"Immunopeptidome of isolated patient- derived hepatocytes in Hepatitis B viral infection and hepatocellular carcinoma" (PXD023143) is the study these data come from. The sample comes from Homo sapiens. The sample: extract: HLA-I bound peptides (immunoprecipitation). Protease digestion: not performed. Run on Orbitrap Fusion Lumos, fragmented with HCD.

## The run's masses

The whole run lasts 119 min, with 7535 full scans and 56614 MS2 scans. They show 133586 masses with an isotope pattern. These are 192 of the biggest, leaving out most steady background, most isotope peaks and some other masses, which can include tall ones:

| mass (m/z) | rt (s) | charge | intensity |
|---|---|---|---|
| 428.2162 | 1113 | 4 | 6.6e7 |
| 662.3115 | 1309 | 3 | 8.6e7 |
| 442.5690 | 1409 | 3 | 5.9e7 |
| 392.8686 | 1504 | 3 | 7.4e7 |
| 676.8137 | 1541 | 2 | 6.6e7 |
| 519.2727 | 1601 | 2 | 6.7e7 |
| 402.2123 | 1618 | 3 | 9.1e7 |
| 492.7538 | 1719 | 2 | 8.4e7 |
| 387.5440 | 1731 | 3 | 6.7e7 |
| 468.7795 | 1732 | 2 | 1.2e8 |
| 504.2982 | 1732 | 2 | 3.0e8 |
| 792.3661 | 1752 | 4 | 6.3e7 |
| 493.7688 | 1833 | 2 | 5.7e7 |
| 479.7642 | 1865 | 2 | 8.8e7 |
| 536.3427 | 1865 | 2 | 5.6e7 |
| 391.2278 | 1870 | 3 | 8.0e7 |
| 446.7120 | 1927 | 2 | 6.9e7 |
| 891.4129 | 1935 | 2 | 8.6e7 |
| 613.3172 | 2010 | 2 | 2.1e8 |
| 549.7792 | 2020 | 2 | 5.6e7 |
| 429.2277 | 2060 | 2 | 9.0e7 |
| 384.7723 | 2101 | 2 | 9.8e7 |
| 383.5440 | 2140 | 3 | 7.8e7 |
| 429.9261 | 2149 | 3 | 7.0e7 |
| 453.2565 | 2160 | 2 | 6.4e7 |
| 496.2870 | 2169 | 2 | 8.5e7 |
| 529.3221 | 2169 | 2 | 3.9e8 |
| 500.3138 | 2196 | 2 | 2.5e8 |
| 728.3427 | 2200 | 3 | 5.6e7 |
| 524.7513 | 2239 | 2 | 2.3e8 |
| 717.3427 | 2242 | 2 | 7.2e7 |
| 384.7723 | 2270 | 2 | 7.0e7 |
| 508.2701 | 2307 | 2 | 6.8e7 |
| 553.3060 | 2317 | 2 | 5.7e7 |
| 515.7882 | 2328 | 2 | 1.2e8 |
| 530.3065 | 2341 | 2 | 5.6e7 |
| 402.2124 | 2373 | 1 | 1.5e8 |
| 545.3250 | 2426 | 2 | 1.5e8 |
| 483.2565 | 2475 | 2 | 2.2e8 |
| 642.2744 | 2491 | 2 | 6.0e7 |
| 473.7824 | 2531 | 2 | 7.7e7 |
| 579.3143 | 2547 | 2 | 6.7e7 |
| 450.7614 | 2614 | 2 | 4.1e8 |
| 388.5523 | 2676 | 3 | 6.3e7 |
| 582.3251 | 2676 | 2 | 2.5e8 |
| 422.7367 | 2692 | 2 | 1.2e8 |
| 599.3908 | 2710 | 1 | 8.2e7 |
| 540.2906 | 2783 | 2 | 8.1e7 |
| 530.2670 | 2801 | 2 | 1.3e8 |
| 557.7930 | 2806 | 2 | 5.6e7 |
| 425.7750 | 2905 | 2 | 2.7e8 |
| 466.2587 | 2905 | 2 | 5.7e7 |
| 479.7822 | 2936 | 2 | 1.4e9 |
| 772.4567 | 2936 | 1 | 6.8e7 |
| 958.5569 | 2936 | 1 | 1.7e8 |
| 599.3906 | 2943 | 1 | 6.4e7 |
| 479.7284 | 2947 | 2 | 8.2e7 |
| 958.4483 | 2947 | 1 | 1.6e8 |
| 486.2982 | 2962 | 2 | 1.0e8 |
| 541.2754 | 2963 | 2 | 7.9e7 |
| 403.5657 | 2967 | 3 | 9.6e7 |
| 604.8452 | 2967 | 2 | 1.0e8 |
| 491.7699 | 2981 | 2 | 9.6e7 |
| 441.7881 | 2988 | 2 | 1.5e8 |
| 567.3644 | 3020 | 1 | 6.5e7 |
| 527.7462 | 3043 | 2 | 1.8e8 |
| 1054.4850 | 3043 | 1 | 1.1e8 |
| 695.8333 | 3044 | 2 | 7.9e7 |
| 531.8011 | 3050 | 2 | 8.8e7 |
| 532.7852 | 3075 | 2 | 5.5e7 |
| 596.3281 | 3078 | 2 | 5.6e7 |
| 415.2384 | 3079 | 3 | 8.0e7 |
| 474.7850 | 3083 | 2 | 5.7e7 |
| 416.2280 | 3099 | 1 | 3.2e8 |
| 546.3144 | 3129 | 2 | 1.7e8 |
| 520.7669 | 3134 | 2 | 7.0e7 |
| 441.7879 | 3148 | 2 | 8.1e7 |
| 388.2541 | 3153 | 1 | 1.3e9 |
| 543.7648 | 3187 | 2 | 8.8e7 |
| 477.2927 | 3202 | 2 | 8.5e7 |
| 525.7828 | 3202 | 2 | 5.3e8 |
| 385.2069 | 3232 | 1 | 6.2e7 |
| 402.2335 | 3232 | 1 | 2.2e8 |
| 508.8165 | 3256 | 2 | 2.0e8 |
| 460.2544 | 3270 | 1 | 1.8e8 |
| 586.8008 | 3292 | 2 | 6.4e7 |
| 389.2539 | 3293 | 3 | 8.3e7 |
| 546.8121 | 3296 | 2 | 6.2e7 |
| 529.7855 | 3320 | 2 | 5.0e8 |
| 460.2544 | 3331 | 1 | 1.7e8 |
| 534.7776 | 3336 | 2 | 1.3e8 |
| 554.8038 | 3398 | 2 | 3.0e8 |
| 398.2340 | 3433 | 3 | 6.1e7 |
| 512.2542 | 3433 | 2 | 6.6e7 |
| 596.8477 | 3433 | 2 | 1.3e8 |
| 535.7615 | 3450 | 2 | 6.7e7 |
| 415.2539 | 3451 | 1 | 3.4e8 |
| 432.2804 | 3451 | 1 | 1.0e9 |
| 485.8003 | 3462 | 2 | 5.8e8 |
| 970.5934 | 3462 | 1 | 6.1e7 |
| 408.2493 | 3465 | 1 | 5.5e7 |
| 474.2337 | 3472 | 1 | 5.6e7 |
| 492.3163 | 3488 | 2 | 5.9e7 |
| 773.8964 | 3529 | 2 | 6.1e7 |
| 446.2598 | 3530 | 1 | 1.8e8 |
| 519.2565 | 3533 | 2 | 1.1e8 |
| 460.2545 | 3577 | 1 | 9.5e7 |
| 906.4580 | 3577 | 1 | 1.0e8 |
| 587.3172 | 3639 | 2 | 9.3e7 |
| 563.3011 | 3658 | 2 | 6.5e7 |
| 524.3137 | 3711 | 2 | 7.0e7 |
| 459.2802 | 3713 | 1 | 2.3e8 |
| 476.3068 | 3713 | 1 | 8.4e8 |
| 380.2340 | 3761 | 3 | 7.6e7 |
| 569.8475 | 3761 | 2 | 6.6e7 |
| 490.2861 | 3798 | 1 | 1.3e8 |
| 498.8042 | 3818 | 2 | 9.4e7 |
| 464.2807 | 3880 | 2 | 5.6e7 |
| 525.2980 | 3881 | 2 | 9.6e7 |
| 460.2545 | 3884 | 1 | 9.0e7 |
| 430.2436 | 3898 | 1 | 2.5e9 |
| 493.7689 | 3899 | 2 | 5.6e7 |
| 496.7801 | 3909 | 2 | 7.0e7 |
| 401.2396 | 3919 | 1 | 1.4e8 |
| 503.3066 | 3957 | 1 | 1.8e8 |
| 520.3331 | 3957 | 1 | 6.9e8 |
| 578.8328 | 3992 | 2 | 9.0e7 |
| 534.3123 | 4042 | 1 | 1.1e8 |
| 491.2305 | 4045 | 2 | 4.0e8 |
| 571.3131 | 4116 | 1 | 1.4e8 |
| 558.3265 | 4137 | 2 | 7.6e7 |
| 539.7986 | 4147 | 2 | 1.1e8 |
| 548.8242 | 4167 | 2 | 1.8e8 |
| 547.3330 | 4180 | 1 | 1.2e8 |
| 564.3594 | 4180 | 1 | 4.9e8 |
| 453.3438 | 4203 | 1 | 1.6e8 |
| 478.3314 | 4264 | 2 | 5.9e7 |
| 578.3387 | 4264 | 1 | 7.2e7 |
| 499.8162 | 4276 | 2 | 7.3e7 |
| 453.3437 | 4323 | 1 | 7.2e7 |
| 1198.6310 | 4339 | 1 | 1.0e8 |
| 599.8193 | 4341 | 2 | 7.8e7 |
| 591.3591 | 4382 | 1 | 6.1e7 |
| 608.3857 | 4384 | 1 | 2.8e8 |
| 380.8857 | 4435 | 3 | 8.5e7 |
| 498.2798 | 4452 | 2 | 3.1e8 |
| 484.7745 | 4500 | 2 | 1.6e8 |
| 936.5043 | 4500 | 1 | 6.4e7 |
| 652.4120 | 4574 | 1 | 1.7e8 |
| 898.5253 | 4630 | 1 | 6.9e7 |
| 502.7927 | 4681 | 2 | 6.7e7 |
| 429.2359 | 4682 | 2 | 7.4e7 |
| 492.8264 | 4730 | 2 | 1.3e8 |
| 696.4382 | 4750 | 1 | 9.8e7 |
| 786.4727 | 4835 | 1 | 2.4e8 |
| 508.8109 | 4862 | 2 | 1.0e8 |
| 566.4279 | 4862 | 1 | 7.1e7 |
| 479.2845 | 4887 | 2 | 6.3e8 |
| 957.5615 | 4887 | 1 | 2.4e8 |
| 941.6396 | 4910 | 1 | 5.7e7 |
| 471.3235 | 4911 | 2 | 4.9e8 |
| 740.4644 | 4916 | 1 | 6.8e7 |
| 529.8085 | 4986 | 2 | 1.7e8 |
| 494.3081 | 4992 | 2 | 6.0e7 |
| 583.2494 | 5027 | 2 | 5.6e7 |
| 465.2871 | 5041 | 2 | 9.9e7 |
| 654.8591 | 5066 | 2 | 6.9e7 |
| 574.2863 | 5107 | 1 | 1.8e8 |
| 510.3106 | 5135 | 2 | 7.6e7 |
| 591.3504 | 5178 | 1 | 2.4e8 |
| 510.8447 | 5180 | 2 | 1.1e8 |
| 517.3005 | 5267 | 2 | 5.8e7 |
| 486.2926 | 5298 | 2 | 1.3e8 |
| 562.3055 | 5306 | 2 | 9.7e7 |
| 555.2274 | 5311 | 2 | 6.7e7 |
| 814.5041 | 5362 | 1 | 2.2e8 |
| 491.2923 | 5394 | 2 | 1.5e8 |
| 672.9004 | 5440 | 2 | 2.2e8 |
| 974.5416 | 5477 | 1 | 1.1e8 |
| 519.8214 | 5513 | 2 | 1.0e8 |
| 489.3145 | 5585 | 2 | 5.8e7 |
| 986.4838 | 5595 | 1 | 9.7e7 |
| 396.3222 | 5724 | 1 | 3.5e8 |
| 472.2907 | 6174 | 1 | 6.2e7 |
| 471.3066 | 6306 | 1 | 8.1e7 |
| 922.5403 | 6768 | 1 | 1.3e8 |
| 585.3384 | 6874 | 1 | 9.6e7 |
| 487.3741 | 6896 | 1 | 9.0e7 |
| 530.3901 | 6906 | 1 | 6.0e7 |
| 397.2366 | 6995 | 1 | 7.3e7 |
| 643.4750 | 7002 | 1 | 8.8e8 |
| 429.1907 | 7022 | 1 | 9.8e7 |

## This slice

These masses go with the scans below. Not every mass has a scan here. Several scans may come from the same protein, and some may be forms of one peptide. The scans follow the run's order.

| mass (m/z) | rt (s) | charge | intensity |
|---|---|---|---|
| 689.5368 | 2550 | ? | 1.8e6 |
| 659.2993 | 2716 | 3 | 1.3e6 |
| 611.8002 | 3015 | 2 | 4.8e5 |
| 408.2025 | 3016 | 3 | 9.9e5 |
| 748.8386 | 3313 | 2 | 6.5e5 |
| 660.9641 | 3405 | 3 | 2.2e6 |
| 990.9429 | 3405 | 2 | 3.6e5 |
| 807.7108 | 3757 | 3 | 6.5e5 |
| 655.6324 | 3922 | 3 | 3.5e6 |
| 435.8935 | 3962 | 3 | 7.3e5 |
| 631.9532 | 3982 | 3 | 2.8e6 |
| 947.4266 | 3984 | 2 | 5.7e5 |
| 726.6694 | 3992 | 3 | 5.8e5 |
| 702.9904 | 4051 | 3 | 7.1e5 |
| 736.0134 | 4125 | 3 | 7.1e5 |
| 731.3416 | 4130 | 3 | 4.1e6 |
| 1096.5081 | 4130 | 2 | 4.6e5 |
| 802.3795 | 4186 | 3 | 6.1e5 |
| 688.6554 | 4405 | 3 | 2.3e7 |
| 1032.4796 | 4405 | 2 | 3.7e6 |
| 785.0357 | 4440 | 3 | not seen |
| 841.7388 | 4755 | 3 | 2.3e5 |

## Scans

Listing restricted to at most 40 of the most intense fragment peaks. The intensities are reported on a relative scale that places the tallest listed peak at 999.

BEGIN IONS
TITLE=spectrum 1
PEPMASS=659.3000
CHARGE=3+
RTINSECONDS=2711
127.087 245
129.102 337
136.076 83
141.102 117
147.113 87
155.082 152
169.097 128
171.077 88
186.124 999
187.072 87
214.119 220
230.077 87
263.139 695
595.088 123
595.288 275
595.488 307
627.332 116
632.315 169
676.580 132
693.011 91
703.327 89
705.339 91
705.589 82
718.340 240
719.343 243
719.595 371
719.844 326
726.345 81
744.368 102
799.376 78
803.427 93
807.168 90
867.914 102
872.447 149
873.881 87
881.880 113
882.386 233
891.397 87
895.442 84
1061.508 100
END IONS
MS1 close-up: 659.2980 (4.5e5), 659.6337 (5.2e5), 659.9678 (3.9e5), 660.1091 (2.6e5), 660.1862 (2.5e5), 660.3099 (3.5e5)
Ion assignments:
263.14 → y2 +PF
744.37 → y6
891.40 → y7 +M[Oxidation]
1061.51 → y9 +GI
703.33 → y12^2 +TNE
881.88 → y15^2 +NDQ
214.12 → b2 +NV
186.12 → a2
882.39 → y15^2 M+1
Peptide matches:
  NVNDQTNEGIM[Oxidation]HESKPF, probability 90%

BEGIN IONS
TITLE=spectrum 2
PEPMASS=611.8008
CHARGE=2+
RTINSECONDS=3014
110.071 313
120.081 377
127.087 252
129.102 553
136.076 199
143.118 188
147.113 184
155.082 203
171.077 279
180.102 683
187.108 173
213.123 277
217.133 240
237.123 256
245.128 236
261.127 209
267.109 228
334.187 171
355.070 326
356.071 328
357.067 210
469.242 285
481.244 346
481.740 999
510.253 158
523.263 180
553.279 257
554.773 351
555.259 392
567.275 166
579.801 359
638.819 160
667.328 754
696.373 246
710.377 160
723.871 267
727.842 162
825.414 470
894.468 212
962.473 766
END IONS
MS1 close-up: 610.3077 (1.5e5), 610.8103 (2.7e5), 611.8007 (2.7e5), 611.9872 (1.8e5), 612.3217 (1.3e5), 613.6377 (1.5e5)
Ion assignments:
237.12 → y2 +FA
481.24 → y4 +PF
696.37 → y6 +SK
825.41 → y7 +E
962.47 → y8 +H
481.74 → y8^2
555.26 → y9^2 +M[Oxidation]
261.13 → b2 +IM[Oxidation]
567.28 → b9^2
334.19 → b3-CH4SO
579.80 → p-CH4SO^2
110.07 → immonium H
120.08 → immonium F
Peptide matches:
  IM[Oxidation]HESKPFFA, probability 99%

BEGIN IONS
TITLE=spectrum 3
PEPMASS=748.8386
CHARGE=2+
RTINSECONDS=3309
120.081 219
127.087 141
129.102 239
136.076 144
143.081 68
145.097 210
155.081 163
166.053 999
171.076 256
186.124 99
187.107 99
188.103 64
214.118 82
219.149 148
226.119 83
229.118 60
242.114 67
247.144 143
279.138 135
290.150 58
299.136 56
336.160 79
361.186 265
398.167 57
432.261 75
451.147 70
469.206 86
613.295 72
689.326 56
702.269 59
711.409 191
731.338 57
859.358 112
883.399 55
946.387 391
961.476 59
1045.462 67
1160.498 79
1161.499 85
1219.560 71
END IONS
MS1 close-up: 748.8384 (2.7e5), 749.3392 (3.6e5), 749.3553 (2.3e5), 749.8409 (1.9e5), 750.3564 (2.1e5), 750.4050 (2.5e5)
Ion assignments:
166.05 → y1 +M[Oxidation]
279.14 → y2 +I
336.16 → y3 +G
247.14 → b2 +FV
361.19 → b3 +N
689.33 → b6 +VND
219.15 → a2
120.08 → immonium F
Peptide matches:
  FVNVNDQTNEGIM[Oxidation], probability 99%

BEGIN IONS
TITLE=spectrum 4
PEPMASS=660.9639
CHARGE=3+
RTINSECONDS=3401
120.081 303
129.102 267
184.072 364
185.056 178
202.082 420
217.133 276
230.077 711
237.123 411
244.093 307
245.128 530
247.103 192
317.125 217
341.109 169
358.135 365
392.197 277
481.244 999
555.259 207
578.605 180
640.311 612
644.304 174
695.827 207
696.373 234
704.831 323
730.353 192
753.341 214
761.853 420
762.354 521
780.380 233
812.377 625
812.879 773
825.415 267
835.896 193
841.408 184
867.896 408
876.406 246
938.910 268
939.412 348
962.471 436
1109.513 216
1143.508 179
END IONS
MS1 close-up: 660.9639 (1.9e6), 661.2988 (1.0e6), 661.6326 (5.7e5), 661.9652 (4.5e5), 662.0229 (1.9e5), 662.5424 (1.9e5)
Against scan 2, this peptide measures about 758.28 Da heavier. Recurring here: scan 2's y2, y4, y6, y7, y8 and y9^2.
Ion assignments:
237.12 → y2 +FA
481.24 → y4 +PF
696.37 → y6 +SK
825.42 → y7 +E
962.47 → y8 +H
1109.51 → y9 +M[Oxidation]
555.26 → y9^2
640.31 → y11^2 +GI
704.83 → y12^2 +E
761.85 → y13^2 +N
812.38 → y14^2 +T
876.41 → y15^2 +Q
230.08 → b2 +ND
358.14 → b3 +Q
695.83 → y12-H2O^2
753.34 → y13-NH3^2
780.38 → y14-CH4SO^2
867.90 → y15-NH3^2
341.11 → b3-NH3
202.08 → a2
217.13 → int PF-CO
244.09 → int DQ
245.13 → int PF
392.20 → int PFF
120.08 → immonium F
762.35 → y13^2 M+1
812.88 → y14^2 M+1
Peptide matches:
  NDQTNEGIM[Oxidation]HESKPFFA, probability 99%

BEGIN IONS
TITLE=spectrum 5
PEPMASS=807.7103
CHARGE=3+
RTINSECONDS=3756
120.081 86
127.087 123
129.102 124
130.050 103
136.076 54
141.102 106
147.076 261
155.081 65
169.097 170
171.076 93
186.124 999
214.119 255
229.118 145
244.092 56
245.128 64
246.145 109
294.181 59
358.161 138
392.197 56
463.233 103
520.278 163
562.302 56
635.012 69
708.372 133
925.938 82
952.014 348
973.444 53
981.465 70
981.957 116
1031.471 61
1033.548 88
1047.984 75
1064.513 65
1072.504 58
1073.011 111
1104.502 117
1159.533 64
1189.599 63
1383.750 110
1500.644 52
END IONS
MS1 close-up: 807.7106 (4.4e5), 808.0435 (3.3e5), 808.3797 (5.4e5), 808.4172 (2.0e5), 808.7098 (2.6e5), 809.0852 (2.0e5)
Relative to scan 1, the neutral mass is about 445.23 Da heavier. Shared peaks include scan 1's b2. Moved by the same mass, divided by the ion's charge: scan 1's y2 to 708.37 (y6 here), y6 to 1189.60 (y10 here), y12^2 to 925.94 (y16^2 here), y15^2 to 1104.50 (y19^2 here).
Ion assignments:
147.08 → y1 +Q
246.15 → y2 +V
708.37 → y6
1189.60 → y10
925.94 → y16^2
1104.50 → y19^2 +NDQ
214.12 → b2 +NV
130.05 → y1-NH3
229.12 → y2-NH3
981.47 → y17-NH3^2
1072.50 → y19-CH4SO^2
186.12 → a2
244.09 → int DQ
245.13 → int PF
392.20 → int PFF
463.23 → int PFFA
562.30 → int PFFAV
120.08 → immonium F
1073.01 → y19-CH4SO^2 M+1
Peptide matches:
  NVNDQTNEGIM[Oxidation]HESKPFFAVQ, probability 90%

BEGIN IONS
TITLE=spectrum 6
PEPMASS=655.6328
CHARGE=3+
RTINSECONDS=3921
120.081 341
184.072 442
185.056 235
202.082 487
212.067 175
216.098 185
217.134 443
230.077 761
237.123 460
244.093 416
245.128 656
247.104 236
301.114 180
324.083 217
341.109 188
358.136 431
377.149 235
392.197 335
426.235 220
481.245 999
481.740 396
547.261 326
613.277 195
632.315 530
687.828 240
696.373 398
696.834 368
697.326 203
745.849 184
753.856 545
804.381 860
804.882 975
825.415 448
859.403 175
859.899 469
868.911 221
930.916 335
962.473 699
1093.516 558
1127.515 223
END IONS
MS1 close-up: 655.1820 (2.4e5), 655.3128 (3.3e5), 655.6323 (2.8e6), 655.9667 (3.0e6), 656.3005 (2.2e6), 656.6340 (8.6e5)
Relative to scan 4, this peptide measures about 15.99 Da lighter. The peaks in common include that scan's b2, b3, y2, y4, y6, y7 and y8. Shifted by that mass, divided by the ion's charge: that scan's y9 to 1093.52, y9^2 to 547.26, y11^2 to 632.32, y12^2 to 696.83, y13^2 to 753.86.
Ion assignments:
237.12 → y2 +FA
481.25 → y4 +PF
696.37 → y6 +SK
825.42 → y7 +E
962.47 → y8 +H
481.74 → y8^2
1093.52 → y9 +M
547.26 → y9^2
632.32 → y11^2 +GI
696.83 → y12^2 +E
753.86 → y13^2 +N
804.38 → y14^2 +T
230.08 → b2 +ND
358.14 → b3 +Q
687.83 → y12-H2O^2
859.40 → y15-H2O^2
859.90 → y15-NH3^2
212.07 → b2-H2O
341.11 → b3-NH3
202.08 → a2
216.10 → int TN
217.13 → int PF-CO
244.09 → int DQ
245.13 → int PF
301.11 → int NEG
392.20 → int PFF
120.08 → immonium F
804.88 → y14^2 M+1
Peptide matches:
  NDQTNEGIMHESKPFFA, probability 99%

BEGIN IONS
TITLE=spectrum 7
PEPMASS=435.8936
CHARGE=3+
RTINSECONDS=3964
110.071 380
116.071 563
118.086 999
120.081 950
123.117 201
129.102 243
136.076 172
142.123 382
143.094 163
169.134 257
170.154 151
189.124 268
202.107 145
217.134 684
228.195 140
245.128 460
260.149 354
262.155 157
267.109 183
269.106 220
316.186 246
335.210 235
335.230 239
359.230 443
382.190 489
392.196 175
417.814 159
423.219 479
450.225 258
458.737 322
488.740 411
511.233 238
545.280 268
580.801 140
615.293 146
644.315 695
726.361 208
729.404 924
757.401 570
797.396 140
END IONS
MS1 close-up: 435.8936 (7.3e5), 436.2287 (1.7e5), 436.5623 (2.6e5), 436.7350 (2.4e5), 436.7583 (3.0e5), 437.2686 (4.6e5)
Ion assignments:
118.09 → y1 +V
189.12 → y2 +A
245.13 → b2 +IM
382.19 → b3 +H
511.23 → b4 +E
726.36 → b6 +SK
217.13 → a2
392.20 → int PFF
110.07 → immonium H
120.08 → immonium F
Peptide matches:
  IMHESKPFFAV, probability 99%

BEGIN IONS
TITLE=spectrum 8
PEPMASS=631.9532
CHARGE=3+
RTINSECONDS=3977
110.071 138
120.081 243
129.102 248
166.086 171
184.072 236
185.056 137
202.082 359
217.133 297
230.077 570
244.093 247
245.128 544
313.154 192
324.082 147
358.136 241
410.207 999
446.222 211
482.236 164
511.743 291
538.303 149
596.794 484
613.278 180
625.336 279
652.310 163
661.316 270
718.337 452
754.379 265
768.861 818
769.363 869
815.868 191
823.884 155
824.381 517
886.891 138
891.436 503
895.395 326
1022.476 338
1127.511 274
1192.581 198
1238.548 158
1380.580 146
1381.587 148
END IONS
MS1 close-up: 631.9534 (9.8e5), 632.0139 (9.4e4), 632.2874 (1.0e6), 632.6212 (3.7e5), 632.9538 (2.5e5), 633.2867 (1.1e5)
Compared with scan 6, this peptide measures about 71.04 Da lighter. Recurring here: that scan's b2 and b3. Shifted by that mass: scan 6's y2 to 166.09 (y1 here), y4 to 410.21 (y3 here), y6 to 625.34 (y5 here), y7 to 754.38 (y6 here), y8 to 891.44 (y7 here).
Ion assignments:
166.09 → y1 +F
313.15 → y2 +F
410.21 → y3 +P
538.30 → y4 +K
625.34 → y5 +S
754.38 → y6 +E
891.44 → y7 +H
446.22 → y7^2
1022.48 → y8 +M
511.74 → y8^2
1192.58 → y10 +GI
596.79 → y10^2
661.32 → y11^2 +E
718.34 → y12^2 +N
768.86 → y13^2 +T
230.08 → b2 +ND
358.14 → b3 +Q
652.31 → y11-H2O^2
823.88 → y14-H2O^2
824.38 → y14-NH3^2
202.08 → a2
217.13 → int PF-CO
244.09 → int DQ
245.13 → int PF
482.24 → int HESK
110.07 → immonium H
120.08 → immonium F
769.36 → y13^2 M+1
Peptide matches:
  NDQTNEGIMHESKPFF, probability 99%

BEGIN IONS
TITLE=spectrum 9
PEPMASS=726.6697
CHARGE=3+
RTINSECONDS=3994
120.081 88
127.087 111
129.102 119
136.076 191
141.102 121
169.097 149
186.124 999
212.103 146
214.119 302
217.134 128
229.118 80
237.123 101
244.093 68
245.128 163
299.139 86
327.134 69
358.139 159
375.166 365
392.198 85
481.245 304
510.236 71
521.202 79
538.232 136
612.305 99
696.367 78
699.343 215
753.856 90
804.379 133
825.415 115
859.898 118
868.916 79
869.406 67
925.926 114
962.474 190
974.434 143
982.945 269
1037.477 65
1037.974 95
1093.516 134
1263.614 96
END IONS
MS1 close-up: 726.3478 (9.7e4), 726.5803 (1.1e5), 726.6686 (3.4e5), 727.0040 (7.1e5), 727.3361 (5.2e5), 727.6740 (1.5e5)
Compared with scan 6, the neutral mass is about 213.11 Da heavier. The peaks in common include scan 6's y2, y4, y6, y7, y8, y9, y13^2 and y14^2.
Ion assignments:
237.12 → y2 +FA
481.25 → y4 +PF
696.37 → y6 +SK
825.42 → y7 +E
962.47 → y8 +H
1093.52 → y9 +M
1263.61 → y11 +GI
753.86 → y13^2 +NE
804.38 → y14^2 +T
925.93 → y16^2 +DQ
982.95 → y17^2 +N
214.12 → b2 +NV
859.90 → y15-NH3^2
974.43 → y17-NH3^2
186.12 → a2
217.13 → int PF-CO
244.09 → int DQ
245.13 → int PF
358.14 → int NDQ
392.20 → int PFF
120.08 → immonium F
Peptide matches:
  NVNDQTNEGIMHESKPFFA, probability 99%

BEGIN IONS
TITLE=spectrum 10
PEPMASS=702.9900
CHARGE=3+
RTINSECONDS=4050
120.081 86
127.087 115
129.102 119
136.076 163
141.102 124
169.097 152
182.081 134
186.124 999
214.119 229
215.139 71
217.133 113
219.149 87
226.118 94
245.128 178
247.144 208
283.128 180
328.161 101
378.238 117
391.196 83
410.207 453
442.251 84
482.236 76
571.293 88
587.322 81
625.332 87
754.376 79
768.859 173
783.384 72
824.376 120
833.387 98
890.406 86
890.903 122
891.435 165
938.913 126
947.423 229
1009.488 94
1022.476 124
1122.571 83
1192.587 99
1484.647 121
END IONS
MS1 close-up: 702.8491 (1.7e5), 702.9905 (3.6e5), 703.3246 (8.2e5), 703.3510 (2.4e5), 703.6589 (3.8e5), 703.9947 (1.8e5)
Against scan 9, this peptide measures about 71.04 Da lighter. Shared peaks include that scan's b2. Moved by the same mass: scan 9's y4 to 410.21 (y3 here), y6 to 625.33 (y5 here), y7 to 754.38 (y6 here), y8 to 891.44 (y7 here), y9 to 1022.48 (y8 here).
Ion assignments:
410.21 → y3 +PFF
625.33 → y5 +SK
754.38 → y6 +E
891.44 → y7 +H
1022.48 → y8 +M
1192.59 → y10 +GI
768.86 → y13^2 +TNE
890.41 → y15^2 +DQ
947.42 → y16^2 +N
214.12 → b2 +NV
328.16 → b3 +N
824.38 → y14-NH3^2
938.91 → y16-NH3^2
186.12 → a2
217.13 → int PF-CO
245.13 → int PF
482.24 → int HESK
120.08 → immonium F
890.90 → y15^2 M+1
Peptide matches:
  NVNDQTNEGIMHESKPFF, probability 99%

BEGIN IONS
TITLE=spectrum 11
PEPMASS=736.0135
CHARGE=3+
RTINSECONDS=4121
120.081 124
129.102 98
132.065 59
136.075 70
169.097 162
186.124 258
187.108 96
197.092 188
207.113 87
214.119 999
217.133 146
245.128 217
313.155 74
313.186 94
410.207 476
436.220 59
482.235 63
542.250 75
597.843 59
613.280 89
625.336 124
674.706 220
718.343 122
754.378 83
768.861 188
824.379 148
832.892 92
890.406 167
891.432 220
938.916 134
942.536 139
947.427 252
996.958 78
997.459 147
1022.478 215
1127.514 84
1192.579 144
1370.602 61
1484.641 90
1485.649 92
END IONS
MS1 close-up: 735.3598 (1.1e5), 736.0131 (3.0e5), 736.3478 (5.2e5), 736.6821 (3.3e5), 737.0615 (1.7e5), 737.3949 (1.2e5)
Against scan 10, the neutral mass is about 99.07 Da heavier. The peaks in common include scan 10's y3, y5, y6, y7, y8, y10, y13^2 and y15^2. Moved by the same mass, divided by the ion's charge: scan 10's b2 to 313.19 (b3 here), y16^2 to 996.96 (y17^2 here).
Ion assignments:
313.16 → y2 +FF
410.21 → y3 +P
625.34 → y5 +SK
754.38 → y6 +E
891.43 → y7 +H
1022.48 → y8 +M
1192.58 → y10 +GI
718.34 → y12^2 +NE
768.86 → y13^2 +T
832.89 → y14^2 +Q
890.41 → y15^2 +D
996.96 → y17^2 +VN
214.12 → b2 +VN
313.19 → b3 +V
542.25 → b5 +ND
824.38 → y14-NH3^2
197.09 → b2-NH3
186.12 → a2
217.13 → int PF-CO
245.13 → int PF
482.24 → int HESK
120.08 → immonium F
997.46 → y17^2 M+1
Peptide matches:
  VNVNDQTNEGIMHESKPFF, probability 99%

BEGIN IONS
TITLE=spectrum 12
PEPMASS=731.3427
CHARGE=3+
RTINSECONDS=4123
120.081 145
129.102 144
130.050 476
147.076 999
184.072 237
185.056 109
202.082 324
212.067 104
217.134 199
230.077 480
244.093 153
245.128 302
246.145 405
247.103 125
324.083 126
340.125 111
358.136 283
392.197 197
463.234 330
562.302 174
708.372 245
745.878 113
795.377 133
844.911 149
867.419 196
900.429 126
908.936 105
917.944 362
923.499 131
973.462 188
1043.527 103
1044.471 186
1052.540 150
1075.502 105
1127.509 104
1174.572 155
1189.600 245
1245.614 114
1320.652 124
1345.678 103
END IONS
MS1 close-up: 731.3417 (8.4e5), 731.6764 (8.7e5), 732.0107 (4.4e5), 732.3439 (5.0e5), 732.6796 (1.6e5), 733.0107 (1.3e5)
Compared with scan 6, the neutral mass is about 227.13 Da heavier. Shared peaks include scan 6's b2 and b3. Shifted by that mass: that scan's y4 to 708.37 (y6 here), y6 to 923.50 (y8 here), y7 to 1052.54 (y9 here), y8 to 1189.60 (y10 here), y9 to 1320.65 (y11 here).
Ion assignments:
147.08 → y1 +Q
246.15 → y2 +V
708.37 → y6
923.50 → y8 +SK
1052.54 → y9 +E
1189.60 → y10 +H
1320.65 → y11 +M
745.88 → y13^2 +GI
867.42 → y15^2 +NE
917.94 → y16^2 +T
230.08 → b2 +ND
358.14 → b3 +Q
130.05 → y1-NH3
908.94 → y16-H2O^2
973.46 → y17-NH3^2
212.07 → b2-H2O
340.13 → b3-H2O
202.08 → a2
217.13 → int PF-CO
244.09 → int DQ
245.13 → int PF
392.20 → int PFF
463.23 → int PFFA
562.30 → int PFFAV
120.08 → immonium F
Peptide matches:
  NDQTNEGIMHESKPFFAVQ, probability 99%

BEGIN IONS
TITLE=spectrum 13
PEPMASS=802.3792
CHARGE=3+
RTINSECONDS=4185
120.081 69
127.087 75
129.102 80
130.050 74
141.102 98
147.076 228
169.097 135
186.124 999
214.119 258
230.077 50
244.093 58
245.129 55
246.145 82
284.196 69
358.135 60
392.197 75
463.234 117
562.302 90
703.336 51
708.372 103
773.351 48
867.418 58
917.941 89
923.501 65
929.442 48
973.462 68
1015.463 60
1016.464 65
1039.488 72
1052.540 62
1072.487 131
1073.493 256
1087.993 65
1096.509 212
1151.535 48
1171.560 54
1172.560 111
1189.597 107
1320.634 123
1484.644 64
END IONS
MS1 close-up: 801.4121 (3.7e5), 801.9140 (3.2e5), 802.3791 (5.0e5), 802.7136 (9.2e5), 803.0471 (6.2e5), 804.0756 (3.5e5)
Compared with scan 5, this peptide measures about 15.99 Da lighter. Recurring here: that scan's b2, y1, y2, y6 and y10. Moved by the same mass, divided by the ion's charge: that scan's y16^2 to 917.94, y19^2 to 1096.51.
Ion assignments:
147.08 → y1 +Q
246.15 → y2 +V
708.37 → y6
923.50 → y8 +SK
1052.54 → y9 +E
1189.60 → y10 +H
1320.63 → y11 +M
867.42 → y15^2
917.94 → y16^2 +T
1039.49 → y18^2 +DQ
1096.51 → y19^2 +N
214.12 → b2 +NV
130.05 → y1-NH3
973.46 → y17-NH3^2
1087.99 → y19-NH3^2
186.12 → a2
230.08 → int ND
244.09 → int DQ
245.13 → int PF
358.14 → int NDQ
392.20 → int PFF
463.23 → int PFFA
562.30 → int PFFAV
120.08 → immonium F
Peptide matches:
  NVNDQTNEGIMHESKPFFAVQ, probability 99%

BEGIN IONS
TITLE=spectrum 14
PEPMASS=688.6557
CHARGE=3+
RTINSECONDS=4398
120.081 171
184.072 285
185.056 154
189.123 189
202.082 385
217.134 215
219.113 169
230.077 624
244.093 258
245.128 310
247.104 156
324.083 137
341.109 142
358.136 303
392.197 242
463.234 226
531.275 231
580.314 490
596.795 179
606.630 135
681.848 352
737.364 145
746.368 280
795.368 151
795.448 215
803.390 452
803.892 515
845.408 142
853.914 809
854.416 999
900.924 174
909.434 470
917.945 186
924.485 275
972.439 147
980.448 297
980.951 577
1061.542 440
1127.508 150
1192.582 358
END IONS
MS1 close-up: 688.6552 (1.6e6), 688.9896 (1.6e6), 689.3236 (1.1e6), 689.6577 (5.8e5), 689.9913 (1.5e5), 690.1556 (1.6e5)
Compared with scan 6, this peptide measures about 99.07 Da heavier. The peaks in common include that scan's b2 and b3. Shifted by that mass, divided by the ion's charge: that scan's y4 to 580.31 (y5 here), y6 to 795.45 (y7 here), y7 to 924.49 (y8 here), y8 to 1061.54 (y9 here), y8^2 to 531.28 (y9^2 here).
Ion assignments:
189.12 → y2 +AV
580.31 → y5 +PFF
795.45 → y7 +SK
924.49 → y8 +E
1061.54 → y9 +H
531.28 → y9^2
1192.58 → y10 +M
596.80 → y10^2
681.85 → y12^2 +GI
746.37 → y13^2 +E
803.39 → y14^2 +N
853.91 → y15^2 +T
917.95 → y16^2 +Q
230.08 → b2 +ND
358.14 → b3 +Q
737.36 → y13-H2O^2
845.41 → y15-NH3^2
909.43 → y16-NH3^2
341.11 → b3-NH3
202.08 → a2
217.13 → int PF-CO
219.11 → int FA
244.09 → int DQ
245.13 → int PF
392.20 → int PFF
463.23 → int PFFA
120.08 → immonium F
803.89 → y14^2 M+1
854.42 → y15^2 M+1
Peptide matches:
  NDQTNEGIMHESKPFFAV, probability 99%

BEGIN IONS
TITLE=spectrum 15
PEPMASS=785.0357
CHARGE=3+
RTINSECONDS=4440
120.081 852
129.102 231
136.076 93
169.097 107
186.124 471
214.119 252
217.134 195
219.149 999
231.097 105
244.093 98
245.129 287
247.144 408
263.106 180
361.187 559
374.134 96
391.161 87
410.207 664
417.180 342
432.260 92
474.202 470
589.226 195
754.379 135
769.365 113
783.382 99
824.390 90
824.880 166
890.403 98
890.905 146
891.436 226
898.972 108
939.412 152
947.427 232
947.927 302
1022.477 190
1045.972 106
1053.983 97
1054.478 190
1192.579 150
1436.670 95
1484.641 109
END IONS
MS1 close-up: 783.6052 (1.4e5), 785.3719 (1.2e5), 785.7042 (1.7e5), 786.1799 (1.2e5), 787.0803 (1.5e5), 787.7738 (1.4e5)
Relative to scan 11, this peptide measures about 147.07 Da heavier. Recurring here: scan 11's y3, y6, y7, y8, y10 and y15^2. Shifted by that mass: scan 11's b2 to 361.19 (b3 here).
Ion assignments:
410.21 → y3 +PFF
754.38 → y6 +ESK
891.44 → y7 +H
1022.48 → y8 +M
1192.58 → y10 +GI
890.40 → y15^2
947.43 → y16^2 +N
1053.98 → y18^2 +NV
247.14 → b2 +FV
361.19 → b3 +N
219.15 → a2
186.12 → int VN-CO
214.12 → int VN
217.13 → int PF-CO
244.09 → int DQ
245.13 → int PF
120.08 → immonium F
890.91 → y15^2 M+1
947.93 → y16^2 M+1
1054.48 → y18^2 M+1
Peptide matches:
  FVNVNDQTNEGIMHESKPFF, probability 90%

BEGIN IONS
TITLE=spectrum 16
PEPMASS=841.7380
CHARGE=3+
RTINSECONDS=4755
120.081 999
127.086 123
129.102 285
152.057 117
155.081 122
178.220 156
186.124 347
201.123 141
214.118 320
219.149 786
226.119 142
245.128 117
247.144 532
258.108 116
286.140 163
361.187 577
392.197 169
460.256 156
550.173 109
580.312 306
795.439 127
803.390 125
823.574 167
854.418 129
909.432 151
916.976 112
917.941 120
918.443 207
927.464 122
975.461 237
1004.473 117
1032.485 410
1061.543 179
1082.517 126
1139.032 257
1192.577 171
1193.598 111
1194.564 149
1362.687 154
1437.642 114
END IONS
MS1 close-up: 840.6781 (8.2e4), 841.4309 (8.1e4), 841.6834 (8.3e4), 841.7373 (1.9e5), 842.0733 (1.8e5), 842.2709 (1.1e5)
Against scan 15, this peptide measures about 170.11 Da heavier. Shared peaks include scan 15's b2 and b3. Moved by the same mass, divided by the ion's charge: that scan's y3 to 580.31 (y5 here), y7 to 1061.54 (y9 here), y8 to 1192.58 (y10 here), y10 to 1362.69 (y12 here), y15^2 to 975.46 (y17^2 here).
Ion assignments:
580.31 → y5
795.44 → y7 +SK
1061.54 → y9 +HE
1192.58 → y10 +M
1362.69 → y12 +GI
803.39 → y14^2 +NE
917.94 → y16^2 +QT
975.46 → y17^2 +D
1139.03 → y20^2 +NVN
247.14 → b2 +FV
361.19 → b3 +N
460.26 → b4 +V
909.43 → y16-NH3^2
1194.56 → b21-H2O^2
219.15 → a2
186.12 → int VN-CO
214.12 → int VN
245.13 → int PF
392.20 → int PFF
120.08 → immonium F
918.44 → y16^2 M+1
Peptide matches:
  FVNVNDQTNEGIMHESKPFFAV, probability 99%

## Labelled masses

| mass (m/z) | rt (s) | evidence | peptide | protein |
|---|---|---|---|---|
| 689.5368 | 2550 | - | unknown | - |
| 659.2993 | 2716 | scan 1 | NVNDQTNEGIM[Oxidation]HESKPF | CPS1 |
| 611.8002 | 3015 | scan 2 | IM[Oxidation]HESKPFFA | CPS1 |
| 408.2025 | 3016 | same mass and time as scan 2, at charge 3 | IM[Oxidation]HESKPFFA | CPS1 |
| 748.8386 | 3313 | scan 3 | FVNVNDQTNEGIM[Oxidation] | CPS1 |
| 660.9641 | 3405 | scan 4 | NDQTNEGIM[Oxidation]HESKPFFA | CPS1 |
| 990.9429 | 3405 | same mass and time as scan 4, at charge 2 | NDQTNEGIM[Oxidation]HESKPFFA | CPS1 |
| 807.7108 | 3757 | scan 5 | NVNDQTNEGIM[Oxidation]HESKPFFAVQ | CPS1 |
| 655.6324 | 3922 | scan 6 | NDQTNEGIMHESKPFFA | CPS1 |
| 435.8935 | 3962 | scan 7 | IMHESKPFFAV | CPS1 |
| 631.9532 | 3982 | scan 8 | NDQTNEGIMHESKPFF | CPS1 |
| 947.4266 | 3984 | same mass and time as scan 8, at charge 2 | NDQTNEGIMHESKPFF | CPS1 |
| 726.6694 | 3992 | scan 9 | NVNDQTNEGIMHESKPFFA | CPS1 |
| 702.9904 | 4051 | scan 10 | NVNDQTNEGIMHESKPFF | CPS1 |
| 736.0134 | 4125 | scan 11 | VNVNDQTNEGIMHESKPFF | CPS1 |
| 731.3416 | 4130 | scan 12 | NDQTNEGIMHESKPFFAVQ | CPS1 |
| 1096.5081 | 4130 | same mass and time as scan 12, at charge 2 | NDQTNEGIMHESKPFFAVQ | CPS1 |
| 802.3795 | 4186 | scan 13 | NVNDQTNEGIMHESKPFFAVQ | CPS1 |
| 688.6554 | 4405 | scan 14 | NDQTNEGIMHESKPFFAV | CPS1 |
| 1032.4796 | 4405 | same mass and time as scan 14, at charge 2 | NDQTNEGIMHESKPFFAV | CPS1 |
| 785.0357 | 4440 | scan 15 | FVNVNDQTNEGIMHESKPFF | CPS1 |
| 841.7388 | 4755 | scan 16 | FVNVNDQTNEGIMHESKPFFAV | CPS1 |

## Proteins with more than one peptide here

- Scans 1, 2, 3, 4, 5, 6, 7, 8, 9, 10, 11, 12, 13, 14, 15 and 16: 14 peptides of Carbamoyl-phosphate synthase [ammonia], mitochondrial (CPS1, P31327). These scans cover residues 353-375 of its 1500 residues.